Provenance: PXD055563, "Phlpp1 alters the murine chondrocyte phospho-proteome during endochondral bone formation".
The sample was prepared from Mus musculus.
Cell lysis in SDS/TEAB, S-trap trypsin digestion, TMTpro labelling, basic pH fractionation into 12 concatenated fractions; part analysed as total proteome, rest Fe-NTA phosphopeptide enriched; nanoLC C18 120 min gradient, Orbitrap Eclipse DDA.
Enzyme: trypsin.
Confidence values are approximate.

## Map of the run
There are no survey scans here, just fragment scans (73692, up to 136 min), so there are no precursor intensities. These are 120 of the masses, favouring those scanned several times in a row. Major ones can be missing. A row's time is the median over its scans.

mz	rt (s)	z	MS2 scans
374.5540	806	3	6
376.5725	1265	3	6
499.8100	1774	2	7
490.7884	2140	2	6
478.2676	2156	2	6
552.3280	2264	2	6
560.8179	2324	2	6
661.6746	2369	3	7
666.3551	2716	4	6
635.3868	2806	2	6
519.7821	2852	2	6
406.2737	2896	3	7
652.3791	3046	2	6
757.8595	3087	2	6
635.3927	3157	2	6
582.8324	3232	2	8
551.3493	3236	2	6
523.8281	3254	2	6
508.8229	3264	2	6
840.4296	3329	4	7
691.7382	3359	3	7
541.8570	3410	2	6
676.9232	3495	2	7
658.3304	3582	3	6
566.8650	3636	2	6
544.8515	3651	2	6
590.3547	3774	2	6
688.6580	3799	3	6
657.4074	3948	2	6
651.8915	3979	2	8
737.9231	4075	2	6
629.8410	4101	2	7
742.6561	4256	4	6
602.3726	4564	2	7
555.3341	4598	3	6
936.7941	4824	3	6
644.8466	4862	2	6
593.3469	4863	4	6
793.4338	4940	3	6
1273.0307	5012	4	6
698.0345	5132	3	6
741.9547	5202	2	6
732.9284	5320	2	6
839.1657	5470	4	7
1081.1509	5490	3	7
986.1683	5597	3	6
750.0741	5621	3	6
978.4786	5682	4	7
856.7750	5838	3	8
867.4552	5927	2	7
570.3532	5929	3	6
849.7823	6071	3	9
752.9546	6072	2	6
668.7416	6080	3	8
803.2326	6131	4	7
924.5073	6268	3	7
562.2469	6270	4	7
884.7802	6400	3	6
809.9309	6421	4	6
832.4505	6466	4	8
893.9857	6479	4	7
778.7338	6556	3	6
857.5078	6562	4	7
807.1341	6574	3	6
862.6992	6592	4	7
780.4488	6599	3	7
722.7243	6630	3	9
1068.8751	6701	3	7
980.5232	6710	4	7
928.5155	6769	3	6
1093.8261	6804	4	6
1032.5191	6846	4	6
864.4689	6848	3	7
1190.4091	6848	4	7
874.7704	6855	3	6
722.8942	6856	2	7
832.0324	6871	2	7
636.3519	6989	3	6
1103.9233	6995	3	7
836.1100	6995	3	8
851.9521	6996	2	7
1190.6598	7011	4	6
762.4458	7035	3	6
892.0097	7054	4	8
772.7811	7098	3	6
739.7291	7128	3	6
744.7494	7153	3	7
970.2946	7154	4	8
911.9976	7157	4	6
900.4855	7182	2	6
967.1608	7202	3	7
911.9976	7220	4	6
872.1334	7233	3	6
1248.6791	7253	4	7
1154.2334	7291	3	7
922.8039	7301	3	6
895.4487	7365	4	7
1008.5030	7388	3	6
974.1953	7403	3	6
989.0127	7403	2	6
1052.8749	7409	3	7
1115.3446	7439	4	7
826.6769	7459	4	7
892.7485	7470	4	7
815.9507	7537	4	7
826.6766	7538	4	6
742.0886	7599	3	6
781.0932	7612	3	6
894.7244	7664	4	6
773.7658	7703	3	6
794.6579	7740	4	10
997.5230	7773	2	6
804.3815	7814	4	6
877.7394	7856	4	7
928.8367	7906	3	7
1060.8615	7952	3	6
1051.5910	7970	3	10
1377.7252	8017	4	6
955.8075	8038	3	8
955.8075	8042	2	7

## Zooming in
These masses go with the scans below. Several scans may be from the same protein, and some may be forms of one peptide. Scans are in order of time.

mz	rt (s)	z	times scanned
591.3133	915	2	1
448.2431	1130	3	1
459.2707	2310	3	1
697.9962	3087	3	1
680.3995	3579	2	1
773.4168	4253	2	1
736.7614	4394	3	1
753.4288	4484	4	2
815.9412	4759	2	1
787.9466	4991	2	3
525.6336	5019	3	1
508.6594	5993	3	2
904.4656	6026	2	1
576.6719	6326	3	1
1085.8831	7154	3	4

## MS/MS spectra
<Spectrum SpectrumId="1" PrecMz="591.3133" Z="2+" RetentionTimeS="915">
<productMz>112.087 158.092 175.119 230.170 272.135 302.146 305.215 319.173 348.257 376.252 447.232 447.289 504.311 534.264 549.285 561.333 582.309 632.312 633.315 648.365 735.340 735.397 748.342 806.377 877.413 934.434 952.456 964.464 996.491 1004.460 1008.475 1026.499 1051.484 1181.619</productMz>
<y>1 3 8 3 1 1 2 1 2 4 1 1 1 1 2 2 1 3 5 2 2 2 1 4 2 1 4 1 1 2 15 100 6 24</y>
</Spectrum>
Fragment annotation:
1181.619 precursor
175.119 y1
806.377 y9
376.252 b1
158.092 y1-NH3
648.365 b5
735.340 y8
305.215 whole tag
561.333 b4
348.257 a1
735.397 b6
447.289 b2
302.146 y3-NH3
112.087 Imm-R-NH3
582.309 precursor-H2O²⁺
447.232 y4
534.264 y5
504.311 b3
319.173 y3
ID: [TMTpro]-AAGGSSQGSR, 0.99
Protein: Non-structural maintenance of chromosomes element 3 homolog (Nsmce3, Q9CPR8)

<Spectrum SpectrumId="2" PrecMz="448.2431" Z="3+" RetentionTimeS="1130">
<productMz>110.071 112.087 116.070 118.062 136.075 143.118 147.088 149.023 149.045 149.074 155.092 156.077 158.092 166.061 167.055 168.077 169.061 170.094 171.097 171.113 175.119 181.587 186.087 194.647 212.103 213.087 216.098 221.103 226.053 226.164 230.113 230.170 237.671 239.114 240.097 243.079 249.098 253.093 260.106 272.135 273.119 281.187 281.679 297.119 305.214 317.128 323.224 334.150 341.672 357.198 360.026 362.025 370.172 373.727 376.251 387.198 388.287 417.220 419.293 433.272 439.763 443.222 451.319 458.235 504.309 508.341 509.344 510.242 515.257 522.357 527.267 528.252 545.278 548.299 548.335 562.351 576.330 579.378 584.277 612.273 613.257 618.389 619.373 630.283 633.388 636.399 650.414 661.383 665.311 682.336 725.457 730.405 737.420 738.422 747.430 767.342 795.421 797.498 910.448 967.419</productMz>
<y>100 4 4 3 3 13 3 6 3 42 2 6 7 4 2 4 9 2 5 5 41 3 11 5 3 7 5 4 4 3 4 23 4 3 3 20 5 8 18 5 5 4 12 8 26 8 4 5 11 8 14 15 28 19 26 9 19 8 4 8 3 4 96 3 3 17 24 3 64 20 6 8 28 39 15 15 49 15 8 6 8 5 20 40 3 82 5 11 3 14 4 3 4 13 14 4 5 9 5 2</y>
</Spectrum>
Fragment annotation:
110.071 Imm-H
175.119 y1
548.299 b2
545.278 y4
305.214 whole tag
682.336 y5
661.383 b3
341.672 y5²⁺
417.220 y3
528.252 y4-NH3
433.272 b1
158.092 y1-NH3
527.267 y4-H2O
910.448 y7
272.135 y2-NH3
795.421 y6
112.087 Imm-R-NH3
633.388 a3
665.311 y5-NH3
ID: [TMTpro]-QDLHQQNR, 0.99
Protein: Epithelial membrane protein 2 (Emp2, O88662)

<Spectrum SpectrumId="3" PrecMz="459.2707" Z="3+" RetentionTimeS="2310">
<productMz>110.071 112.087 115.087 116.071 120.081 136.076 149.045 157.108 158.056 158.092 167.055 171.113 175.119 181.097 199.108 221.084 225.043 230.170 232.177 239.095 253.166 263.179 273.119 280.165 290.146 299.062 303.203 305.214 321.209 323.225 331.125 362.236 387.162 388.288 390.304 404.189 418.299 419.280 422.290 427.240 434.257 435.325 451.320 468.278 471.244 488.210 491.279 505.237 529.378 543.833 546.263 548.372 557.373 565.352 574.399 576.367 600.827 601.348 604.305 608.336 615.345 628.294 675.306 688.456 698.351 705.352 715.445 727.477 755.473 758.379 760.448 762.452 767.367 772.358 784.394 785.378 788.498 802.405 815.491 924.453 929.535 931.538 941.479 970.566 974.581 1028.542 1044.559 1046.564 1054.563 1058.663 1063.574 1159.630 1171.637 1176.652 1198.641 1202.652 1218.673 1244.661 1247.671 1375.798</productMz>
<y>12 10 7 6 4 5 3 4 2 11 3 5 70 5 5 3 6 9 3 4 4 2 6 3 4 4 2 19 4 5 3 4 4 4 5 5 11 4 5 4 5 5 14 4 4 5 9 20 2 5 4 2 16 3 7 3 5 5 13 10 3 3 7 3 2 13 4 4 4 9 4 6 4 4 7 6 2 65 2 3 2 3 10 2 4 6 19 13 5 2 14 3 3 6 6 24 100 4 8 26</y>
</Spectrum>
Fragment annotation:
175.119 y1
802.405 y7
1375.798 precursor
505.237 y4
305.214 whole tag
557.373 b2-NH3
604.305 y5
705.352 y6
158.092 y1-NH3
418.299 b1
112.087 Imm-R-NH3
941.479 y8-NH3
784.394 y7-H2O
574.399 b2
273.119 y2-NH3
785.378 y7-NH3
543.833 b7²⁺
404.189 y3
601.348 b8²⁺
488.210 y4-NH3
390.304 a1
471.244 y8-NH3²⁺
387.162 y3-NH3
157.108 y1-H2O
755.473 b4-NH3
290.146 y2
331.125 internal TND
628.294 internal PTVTND
ID: [TMTpro]-LRPTVTNDR, 0.99
Protein: BAR/IMD domain-containing adapter protein 2-like 1 (Baiap2l1, Q9DBJ3) (or a close relative)

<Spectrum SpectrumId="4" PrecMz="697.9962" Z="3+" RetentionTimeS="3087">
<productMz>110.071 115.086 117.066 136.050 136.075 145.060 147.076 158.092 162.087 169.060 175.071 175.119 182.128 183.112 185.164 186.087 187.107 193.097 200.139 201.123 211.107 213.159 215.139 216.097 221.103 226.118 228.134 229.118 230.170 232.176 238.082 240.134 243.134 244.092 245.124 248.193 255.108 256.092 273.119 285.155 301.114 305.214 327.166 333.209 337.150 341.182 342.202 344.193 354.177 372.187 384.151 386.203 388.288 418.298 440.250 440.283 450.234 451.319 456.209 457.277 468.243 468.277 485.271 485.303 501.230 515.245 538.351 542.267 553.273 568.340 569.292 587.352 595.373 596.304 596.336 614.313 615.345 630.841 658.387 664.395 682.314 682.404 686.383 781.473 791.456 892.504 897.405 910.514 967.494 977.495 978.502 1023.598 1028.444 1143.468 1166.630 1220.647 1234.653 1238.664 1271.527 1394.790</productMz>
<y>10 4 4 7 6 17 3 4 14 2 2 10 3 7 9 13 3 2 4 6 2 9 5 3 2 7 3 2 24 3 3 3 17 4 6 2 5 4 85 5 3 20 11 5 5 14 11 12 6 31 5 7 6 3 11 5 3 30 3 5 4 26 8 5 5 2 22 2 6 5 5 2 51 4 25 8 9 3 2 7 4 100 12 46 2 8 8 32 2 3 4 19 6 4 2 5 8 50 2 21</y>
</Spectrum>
Fragment annotation:
468.277 b1
596.336 b2
305.214 whole tag
175.119 y1
897.405 y8
1028.444 y9
553.273 y5
136.075 Imm-Y
440.283 a1
568.340 a2
158.092 y1-NH3
1143.468 y10
682.314 y6
1271.527 y11
ID: [TMTpro]-YQPQQDMSQEGYGTR, 0.90
Protein: AT-rich interactive domain-containing protein 1B (Arid1b, E9Q4N7)

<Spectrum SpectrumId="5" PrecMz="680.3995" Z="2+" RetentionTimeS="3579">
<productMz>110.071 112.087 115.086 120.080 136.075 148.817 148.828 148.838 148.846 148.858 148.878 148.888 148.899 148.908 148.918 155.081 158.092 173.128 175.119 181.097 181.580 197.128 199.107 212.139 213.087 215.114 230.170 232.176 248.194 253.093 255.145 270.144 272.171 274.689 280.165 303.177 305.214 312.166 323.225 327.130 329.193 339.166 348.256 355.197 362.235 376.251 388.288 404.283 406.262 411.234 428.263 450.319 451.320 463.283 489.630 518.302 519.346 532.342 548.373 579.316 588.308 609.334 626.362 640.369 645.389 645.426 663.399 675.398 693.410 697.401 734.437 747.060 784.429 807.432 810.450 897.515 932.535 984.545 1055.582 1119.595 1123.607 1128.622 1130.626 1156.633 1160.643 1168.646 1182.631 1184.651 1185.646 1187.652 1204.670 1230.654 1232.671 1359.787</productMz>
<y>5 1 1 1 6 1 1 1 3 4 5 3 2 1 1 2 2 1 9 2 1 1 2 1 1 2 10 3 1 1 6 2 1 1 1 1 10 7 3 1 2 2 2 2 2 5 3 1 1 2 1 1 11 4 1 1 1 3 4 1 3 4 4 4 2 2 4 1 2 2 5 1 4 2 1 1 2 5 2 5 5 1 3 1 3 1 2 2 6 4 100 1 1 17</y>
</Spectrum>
Fragment annotation:
1359.787 precursor
305.214 whole tag
175.119 y1
312.166 y3-NH3
255.145 y2-NH3
734.437 b5
984.545 y10
376.251 b1
663.399 b4
626.362 y6
548.373 a3
609.334 y6-NH3
463.283 b2
784.429 y8
158.092 y1-NH3
697.401 y7
411.234 y4-NH3
348.256 a1
329.193 y3
270.144 internal APT
932.535 b7
355.197 internal PTVG
645.389 b4-H2O
112.087 Imm-R-NH3
272.171 y2
897.515 y9
428.263 y4
ID: [TMTpro]-ASLSAPTVGPR, 0.99
Protein: Non-structural maintenance of chromosomes element 3 homolog (Nsmce3, Q9CPR8)

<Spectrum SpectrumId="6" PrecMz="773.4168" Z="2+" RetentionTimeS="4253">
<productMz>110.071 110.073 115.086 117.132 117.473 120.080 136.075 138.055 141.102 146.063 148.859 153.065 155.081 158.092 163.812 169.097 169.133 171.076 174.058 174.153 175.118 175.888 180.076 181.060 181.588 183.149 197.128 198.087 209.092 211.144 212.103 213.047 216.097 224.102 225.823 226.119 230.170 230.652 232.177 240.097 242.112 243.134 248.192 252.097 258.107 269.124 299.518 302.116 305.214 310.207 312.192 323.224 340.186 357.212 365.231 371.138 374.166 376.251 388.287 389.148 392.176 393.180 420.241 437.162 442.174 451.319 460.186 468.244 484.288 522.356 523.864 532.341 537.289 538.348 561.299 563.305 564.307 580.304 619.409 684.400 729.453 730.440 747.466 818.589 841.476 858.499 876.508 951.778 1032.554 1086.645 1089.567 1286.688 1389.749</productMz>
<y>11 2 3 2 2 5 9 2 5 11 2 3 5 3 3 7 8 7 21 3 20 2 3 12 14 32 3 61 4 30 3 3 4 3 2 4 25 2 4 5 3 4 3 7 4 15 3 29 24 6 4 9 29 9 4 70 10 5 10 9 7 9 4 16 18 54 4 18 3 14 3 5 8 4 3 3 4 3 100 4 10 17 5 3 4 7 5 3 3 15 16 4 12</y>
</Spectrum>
Fragment annotation:
619.409 y3
371.138 b3-H2O
451.319 y1
302.116 b2
340.186 internal PLE
305.214 whole tag
174.058 b1
442.174 b4-H2O
468.244 internal PLEQ
730.440 y4-NH3
1086.645 y7
522.356 y2
146.063 a1
729.453 y4-H2O
389.148 b3
858.499 y5-H2O
876.508 y5
747.466 y4
460.186 b4
ID: [Acetyl]-MQSAPLEQPAK[TMTpro], 0.99
Protein: Deoxynucleoside triphosphate triphosphohydrolase SAMHD1 (Samhd1, Q60710)

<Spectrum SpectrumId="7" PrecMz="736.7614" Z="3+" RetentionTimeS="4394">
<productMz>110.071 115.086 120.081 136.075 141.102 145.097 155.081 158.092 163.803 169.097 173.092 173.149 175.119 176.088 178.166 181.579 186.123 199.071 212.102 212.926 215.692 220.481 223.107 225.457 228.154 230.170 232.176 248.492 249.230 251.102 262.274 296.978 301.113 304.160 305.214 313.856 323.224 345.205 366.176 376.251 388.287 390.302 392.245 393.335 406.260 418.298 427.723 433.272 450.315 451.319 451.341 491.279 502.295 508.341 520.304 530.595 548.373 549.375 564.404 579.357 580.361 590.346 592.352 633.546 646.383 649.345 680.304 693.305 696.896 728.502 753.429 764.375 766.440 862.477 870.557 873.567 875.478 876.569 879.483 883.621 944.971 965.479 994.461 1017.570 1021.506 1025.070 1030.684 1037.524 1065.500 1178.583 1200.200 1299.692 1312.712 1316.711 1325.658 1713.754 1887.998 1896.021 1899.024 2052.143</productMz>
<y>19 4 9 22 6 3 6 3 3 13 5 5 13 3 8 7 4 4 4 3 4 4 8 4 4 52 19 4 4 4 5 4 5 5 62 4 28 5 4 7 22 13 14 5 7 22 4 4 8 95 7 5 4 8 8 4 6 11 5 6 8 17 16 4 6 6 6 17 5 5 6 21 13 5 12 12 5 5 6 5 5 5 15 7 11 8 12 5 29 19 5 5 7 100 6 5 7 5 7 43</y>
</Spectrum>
Fragment annotation:
451.319 y1
305.214 whole tag
1065.500 b7
764.375 b4
1178.583 b8
994.461 b6
392.245 b1
1030.684 y3
120.081 Imm-F
520.304 b2
1325.658 b9
649.345 b3
879.483 b10²⁺
883.621 y2
502.295 b2-H2O
ID: [TMTpro]-SQEDTEAIFK[TMTpro]K[TMTpro], 0.99
Protein: U3 small nucleolar RNA-associated protein 6 homolog (Utp6, Q8VCY6)

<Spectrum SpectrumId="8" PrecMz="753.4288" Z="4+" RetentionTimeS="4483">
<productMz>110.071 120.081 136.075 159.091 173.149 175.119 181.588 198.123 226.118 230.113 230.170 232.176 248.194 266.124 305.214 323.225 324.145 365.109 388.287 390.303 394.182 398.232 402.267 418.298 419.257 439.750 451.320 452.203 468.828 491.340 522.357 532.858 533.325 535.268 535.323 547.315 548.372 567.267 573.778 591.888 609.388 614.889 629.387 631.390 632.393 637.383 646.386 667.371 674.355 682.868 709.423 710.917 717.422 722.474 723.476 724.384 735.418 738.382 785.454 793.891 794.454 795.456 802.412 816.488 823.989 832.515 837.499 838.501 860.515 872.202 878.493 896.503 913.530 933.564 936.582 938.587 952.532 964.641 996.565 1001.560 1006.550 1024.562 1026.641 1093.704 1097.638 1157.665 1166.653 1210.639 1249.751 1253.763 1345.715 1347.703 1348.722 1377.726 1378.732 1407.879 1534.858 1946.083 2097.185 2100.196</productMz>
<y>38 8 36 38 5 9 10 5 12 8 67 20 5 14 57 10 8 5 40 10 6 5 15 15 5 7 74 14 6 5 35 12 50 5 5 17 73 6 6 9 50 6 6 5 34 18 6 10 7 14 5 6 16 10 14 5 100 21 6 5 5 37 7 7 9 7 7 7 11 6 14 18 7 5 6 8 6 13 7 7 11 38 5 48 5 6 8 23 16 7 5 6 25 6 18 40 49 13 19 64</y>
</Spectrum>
Fragment annotation:
451.320 y1
548.372 y2
305.214 whole tag
533.325 b2
1407.879 y7
110.071 Imm-H
1024.562 b6
159.091 Imm-W
795.456 b4
136.075 Imm-Y
632.393 b3
1210.639 b7
738.382 b9²⁺
2097.185 y12-H2O
896.503 b5
418.298 b1
878.493 b5-H2O
452.203 internal QWH
860.515 internal PQTTK[TMTpro]
1006.550 b6-H2O
390.303 a1
591.888 y5²⁺
823.989 y9-NH3²⁺
996.565 a6
802.412 b10²⁺
674.355 b8²⁺
394.182 internal HQQ
1347.703 b8
ID: [TMTpro]-LDVYTQWHQQPQTTK[TMTpro]PK[TMTpro], 0.99
Protein: Palladin (Palld, Q9ET54)

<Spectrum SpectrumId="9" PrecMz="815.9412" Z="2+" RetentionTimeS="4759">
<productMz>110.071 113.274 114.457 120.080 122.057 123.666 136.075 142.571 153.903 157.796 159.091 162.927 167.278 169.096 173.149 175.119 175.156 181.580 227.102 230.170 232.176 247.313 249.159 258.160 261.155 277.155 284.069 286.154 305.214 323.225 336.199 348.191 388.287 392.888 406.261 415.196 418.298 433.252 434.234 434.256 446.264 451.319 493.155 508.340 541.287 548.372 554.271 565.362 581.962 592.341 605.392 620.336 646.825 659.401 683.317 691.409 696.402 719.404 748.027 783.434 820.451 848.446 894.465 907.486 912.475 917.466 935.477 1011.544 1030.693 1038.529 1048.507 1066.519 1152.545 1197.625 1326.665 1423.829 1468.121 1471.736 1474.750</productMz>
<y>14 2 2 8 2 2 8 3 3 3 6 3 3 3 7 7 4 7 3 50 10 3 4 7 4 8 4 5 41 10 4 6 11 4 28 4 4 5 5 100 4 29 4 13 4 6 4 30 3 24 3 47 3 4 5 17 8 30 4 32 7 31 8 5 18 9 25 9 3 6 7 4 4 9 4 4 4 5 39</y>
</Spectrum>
Fragment annotation:
434.256 b1
620.336 b2
305.214 whole tag
783.434 y5
848.446 b4
565.362 y3
719.404 b3
451.319 y1
406.261 a1
935.477 b5
592.341 a2
912.475 y6
691.409 a3
508.340 y2
1197.625 y8
917.466 b5-H2O
1011.544 y7
696.402 y4
894.465 y6-H2O
1048.507 b6-H2O
258.160 internal WV-CO
820.451 a4
159.091 Imm-W
1038.529 a6
286.154 internal WV
907.486 a5
415.196 internal WVE
1066.519 b6
ID: [TMTpro]-EWVESMGGK[TMTpro], 0.99
Protein: Hsc70-interacting protein (St13, Q99L47)

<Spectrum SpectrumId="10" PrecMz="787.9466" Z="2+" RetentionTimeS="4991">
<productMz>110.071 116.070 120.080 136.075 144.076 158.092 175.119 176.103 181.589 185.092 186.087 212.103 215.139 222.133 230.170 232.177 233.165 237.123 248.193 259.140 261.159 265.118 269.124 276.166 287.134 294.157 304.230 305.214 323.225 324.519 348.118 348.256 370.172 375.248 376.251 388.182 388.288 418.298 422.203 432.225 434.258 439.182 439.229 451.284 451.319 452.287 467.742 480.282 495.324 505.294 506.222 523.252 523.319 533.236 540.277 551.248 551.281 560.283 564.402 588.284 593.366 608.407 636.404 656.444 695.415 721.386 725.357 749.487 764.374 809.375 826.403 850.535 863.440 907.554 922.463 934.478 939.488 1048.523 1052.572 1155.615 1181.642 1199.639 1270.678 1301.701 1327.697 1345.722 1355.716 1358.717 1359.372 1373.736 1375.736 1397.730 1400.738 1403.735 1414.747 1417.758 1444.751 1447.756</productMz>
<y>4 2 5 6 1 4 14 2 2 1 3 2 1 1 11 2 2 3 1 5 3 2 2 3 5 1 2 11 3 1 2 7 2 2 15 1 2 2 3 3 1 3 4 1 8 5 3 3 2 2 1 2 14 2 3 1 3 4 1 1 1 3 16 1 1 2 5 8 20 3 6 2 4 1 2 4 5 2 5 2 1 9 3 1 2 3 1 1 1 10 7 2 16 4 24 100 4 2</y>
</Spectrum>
Fragment annotation:
636.404 b3
376.251 b1
523.319 b2
175.119 y1
305.214 whole tag
1199.639 y10
749.487 b4
348.256 a1
136.075 Imm-Y
826.403 y7
725.357 y6
939.488 y8
287.134 internal TGQ
120.080 Imm-F
259.140 y2-NH3
1052.572 y9
439.229 y3
158.092 y1-NH3
422.203 y3-NH3
276.166 y2
540.277 y4
608.407 a3
809.375 y7-NH3
523.252 y4-NH3
269.124 internal TGQ-H2O
850.535 b5
495.324 a2
922.463 y8-NH3
907.554 b6
388.182 internal TGQT
ID: [TMTpro]-AFIITGQTYTR, 0.99
Protein: Adenylosuccinate lyase (Adsl, P54822)

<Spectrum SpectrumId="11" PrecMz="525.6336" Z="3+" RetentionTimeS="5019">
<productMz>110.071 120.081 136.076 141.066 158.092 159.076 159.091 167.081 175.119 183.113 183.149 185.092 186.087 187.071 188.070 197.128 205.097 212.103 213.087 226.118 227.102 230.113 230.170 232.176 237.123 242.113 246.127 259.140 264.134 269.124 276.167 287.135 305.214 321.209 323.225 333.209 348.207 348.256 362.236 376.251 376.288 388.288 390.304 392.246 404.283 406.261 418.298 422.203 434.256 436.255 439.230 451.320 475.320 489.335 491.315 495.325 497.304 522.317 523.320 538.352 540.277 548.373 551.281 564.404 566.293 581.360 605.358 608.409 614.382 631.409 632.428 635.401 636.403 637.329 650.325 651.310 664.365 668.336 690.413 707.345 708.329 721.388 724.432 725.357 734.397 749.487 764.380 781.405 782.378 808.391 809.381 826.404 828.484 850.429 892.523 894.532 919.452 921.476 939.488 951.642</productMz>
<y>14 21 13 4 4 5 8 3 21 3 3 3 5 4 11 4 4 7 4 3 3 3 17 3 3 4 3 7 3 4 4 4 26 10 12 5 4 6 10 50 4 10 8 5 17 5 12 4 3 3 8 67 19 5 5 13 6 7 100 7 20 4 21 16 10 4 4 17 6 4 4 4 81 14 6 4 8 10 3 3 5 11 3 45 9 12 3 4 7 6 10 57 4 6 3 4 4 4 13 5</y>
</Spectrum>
Same neutral mass as scan 10, at another charge and at about the same time. The peaks in common include that scan's b4, y1, y2, y3, y4, y6, y7 and y8.
Fragment annotation:
523.320 b2
636.403 b3
826.404 y7
376.251 b1
725.357 y6
305.214 whole tag
175.119 y1
120.081 Imm-F
540.277 y4
608.409 a3
136.076 Imm-Y
495.325 a2
939.488 y8
749.487 b4
668.336 y5
809.381 y7-NH3
439.230 y3
259.140 y2-NH3
212.103 internal QT-H2O
808.391 y7-H2O
650.325 y5-H2O
348.256 a1
159.076 internal TG
186.087 internal GQ
708.329 y6-NH3
158.092 y1-NH3
287.135 internal TGQ
276.167 y2
921.476 y8-H2O
141.066 internal TG-H2O
422.203 y3-NH3
651.310 y5-NH3
269.124 internal TGQ-H2O
707.345 y6-H2O
230.113 internal QT
ID: [TMTpro]-AFIITGQTYTR, 0.99
Protein: Adenylosuccinate lyase (Adsl, P54822)

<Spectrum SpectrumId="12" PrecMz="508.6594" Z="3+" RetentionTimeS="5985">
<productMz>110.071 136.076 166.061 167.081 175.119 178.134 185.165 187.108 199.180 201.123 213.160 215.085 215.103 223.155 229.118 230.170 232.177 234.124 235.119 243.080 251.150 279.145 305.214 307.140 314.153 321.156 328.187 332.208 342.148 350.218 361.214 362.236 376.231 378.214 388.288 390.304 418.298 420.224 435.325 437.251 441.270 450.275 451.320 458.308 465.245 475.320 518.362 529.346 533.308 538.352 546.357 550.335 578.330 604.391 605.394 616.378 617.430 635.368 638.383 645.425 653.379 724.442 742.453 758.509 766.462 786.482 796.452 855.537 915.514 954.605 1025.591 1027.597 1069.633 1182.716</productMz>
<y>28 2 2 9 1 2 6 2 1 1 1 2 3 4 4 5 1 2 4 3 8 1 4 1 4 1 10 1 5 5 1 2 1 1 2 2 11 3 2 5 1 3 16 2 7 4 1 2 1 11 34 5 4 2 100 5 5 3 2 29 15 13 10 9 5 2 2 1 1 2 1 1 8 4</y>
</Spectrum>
Fragment annotation:
546.357 b2
645.425 b3
451.320 y1
653.379 y3
418.298 b1
538.352 y2
758.509 b4
766.462 y4
617.430 a3
305.214 whole tag
635.368 y3-H2O
390.304 a1
518.362 a2
441.270 internal VLID
ID: [TMTpro]-LQVLIDSK[TMTpro], 0.99
Protein: U3 small nucleolar RNA-associated protein 6 homolog (Utp6, Q8VCY6)

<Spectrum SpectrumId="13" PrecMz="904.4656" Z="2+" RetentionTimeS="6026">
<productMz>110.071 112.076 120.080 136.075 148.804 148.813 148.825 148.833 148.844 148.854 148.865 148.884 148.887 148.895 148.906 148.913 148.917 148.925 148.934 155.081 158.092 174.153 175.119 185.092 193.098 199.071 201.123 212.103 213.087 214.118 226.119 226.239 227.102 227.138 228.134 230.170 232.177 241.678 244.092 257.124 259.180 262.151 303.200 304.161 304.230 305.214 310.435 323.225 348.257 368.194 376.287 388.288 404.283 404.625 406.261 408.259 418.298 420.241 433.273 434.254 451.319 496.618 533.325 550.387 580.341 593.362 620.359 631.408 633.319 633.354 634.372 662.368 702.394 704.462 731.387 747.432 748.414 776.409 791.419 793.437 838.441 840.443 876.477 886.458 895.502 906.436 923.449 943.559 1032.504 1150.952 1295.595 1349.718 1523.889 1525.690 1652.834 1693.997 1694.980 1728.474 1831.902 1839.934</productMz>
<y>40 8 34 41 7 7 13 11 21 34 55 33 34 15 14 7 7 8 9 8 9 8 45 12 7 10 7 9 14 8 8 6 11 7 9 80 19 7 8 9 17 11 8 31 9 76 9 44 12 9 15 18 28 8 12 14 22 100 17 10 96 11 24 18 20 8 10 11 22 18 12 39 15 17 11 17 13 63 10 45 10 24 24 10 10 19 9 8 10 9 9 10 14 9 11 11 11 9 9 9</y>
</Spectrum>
Fragment annotation: -
ID: none found

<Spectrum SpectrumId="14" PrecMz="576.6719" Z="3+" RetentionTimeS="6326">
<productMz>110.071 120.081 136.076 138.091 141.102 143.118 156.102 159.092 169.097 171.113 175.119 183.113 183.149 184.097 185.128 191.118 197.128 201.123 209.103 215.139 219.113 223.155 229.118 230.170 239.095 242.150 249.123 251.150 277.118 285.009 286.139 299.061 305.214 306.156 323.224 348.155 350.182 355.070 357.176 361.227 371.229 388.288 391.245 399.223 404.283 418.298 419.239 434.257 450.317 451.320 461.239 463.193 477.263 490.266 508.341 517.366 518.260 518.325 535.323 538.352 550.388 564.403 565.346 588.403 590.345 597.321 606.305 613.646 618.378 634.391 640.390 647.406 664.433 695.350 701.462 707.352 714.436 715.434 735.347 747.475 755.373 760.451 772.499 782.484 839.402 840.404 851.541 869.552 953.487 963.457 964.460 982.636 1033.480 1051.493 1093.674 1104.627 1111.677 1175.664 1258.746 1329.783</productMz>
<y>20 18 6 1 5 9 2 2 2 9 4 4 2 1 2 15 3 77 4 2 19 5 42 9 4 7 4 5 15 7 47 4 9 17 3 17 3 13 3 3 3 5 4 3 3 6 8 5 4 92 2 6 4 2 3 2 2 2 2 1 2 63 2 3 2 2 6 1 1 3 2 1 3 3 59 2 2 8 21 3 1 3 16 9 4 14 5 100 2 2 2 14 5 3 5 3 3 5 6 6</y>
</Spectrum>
Fragment annotation:
869.552 y5
451.320 y1
201.123 a2
564.403 y2
701.462 y3
286.139 b3
229.118 b2
110.071 Imm-H
219.113 internal AF
120.081 Imm-F
306.156 internal PAH
348.155 internal AFE
772.499 y4
191.118 internal AF-CO
277.118 internal FE
982.636 y6
305.214 whole tag
143.118 internal LG-CO
171.113 internal LG
419.239 internal IPAH
242.150 internal GLA
1329.783 y9
1258.746 y8
1093.674 y7-H2O
251.150 internal HI
223.155 internal HI-CO
141.102 internal PA-CO
249.123 internal FE-CO
209.103 internal AH
399.223 b4
371.229 a4
1111.677 y7
461.239 internal LAFE
185.128 internal LA
169.097 internal PA
ID: DLGLAFEIPAHIK[TMTpro], 0.99
Protein: ATP-dependent RNA helicase DDX1 (Ddx1, Q91VR5)

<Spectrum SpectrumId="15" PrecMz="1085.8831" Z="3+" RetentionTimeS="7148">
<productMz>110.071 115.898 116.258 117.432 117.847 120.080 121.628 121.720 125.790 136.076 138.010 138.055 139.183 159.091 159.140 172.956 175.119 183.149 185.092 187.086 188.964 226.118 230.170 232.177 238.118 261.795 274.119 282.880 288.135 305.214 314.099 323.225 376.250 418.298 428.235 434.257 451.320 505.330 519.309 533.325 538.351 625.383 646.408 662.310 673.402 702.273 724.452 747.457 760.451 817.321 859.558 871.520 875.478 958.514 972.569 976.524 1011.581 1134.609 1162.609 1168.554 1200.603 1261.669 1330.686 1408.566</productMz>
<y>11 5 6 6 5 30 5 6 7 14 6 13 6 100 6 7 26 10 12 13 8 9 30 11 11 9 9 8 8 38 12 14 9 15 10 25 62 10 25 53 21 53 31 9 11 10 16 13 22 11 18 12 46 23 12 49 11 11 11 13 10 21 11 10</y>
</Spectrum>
Fragment annotation:
159.091 Imm-W
451.320 y1
625.383 y3
533.325 b2
976.524 b6
875.478 b5
305.214 whole tag
646.408 b3
120.080 Imm-F
434.257 b1
958.514 b6-H2O
760.451 b4
1261.669 b8
538.351 y2
724.452 y4
972.569 y6
871.520 y5
185.092 internal PS
1330.686 b9-H2O
1162.609 b7
1134.609 a7
505.330 a2
702.273 internal PSWSED
274.119 internal SW
288.135 internal TW
ID: [TMTpro]-EVLNDTWVSFPSWSEDSTFVSSK[TMTpro], 0.99
Protein: Paired amphipathic helix protein Sin3a (Sin3a, Q60520) (or a close relative)

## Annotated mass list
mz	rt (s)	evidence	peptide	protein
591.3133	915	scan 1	[TMTpro]-AAGGSSQGSR	Nsmce3
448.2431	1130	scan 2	[TMTpro]-QDLHQQNR	Emp2
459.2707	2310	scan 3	[TMTpro]-LRPTVTNDR	Baiap2l1 (or a close relative)
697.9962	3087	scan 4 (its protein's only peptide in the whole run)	[TMTpro]-YQPQQDMSQEGYGTR	Arid1b (rests on one peptide)
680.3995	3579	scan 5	[TMTpro]-ASLSAPTVGPR	Nsmce3
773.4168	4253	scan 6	[Acetyl]-MQSAPLEQPAK[TMTpro]	Samhd1
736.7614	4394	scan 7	[TMTpro]-SQEDTEAIFK[TMTpro]K[TMTpro]	Utp6
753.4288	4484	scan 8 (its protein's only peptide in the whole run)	[TMTpro]-LDVYTQWHQQPQTTK[TMTpro]PK[TMTpro]	Palld (rests on one peptide)
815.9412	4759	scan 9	[TMTpro]-EWVESMGGK[TMTpro]	St13
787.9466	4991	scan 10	[TMTpro]-AFIITGQTYTR	Adsl
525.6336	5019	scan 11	[TMTpro]-AFIITGQTYTR	Adsl
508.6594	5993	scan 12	[TMTpro]-LQVLIDSK[TMTpro]	Utp6
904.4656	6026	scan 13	unassigned	-
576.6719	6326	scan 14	DLGLAFEIPAHIK[TMTpro]	Ddx1
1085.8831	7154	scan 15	[TMTpro]-EVLNDTWVSFPSWSEDSTFVSSK[TMTpro]	Sin3a (or a close relative)

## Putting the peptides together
- Scans 1 and 5: 2 peptides of Non-structural maintenance of chromosomes element 3 homolog (Nsmce3, Q9CPR8). These scans cover residues 34-54 of its 279 residues.
- Scans 7 and 12: 2 peptides of U3 small nucleolar RNA-associated protein 6 homolog (Utp6, Q8VCY6). These scans cover residues 411-418 and 454-464 of its 597 residues.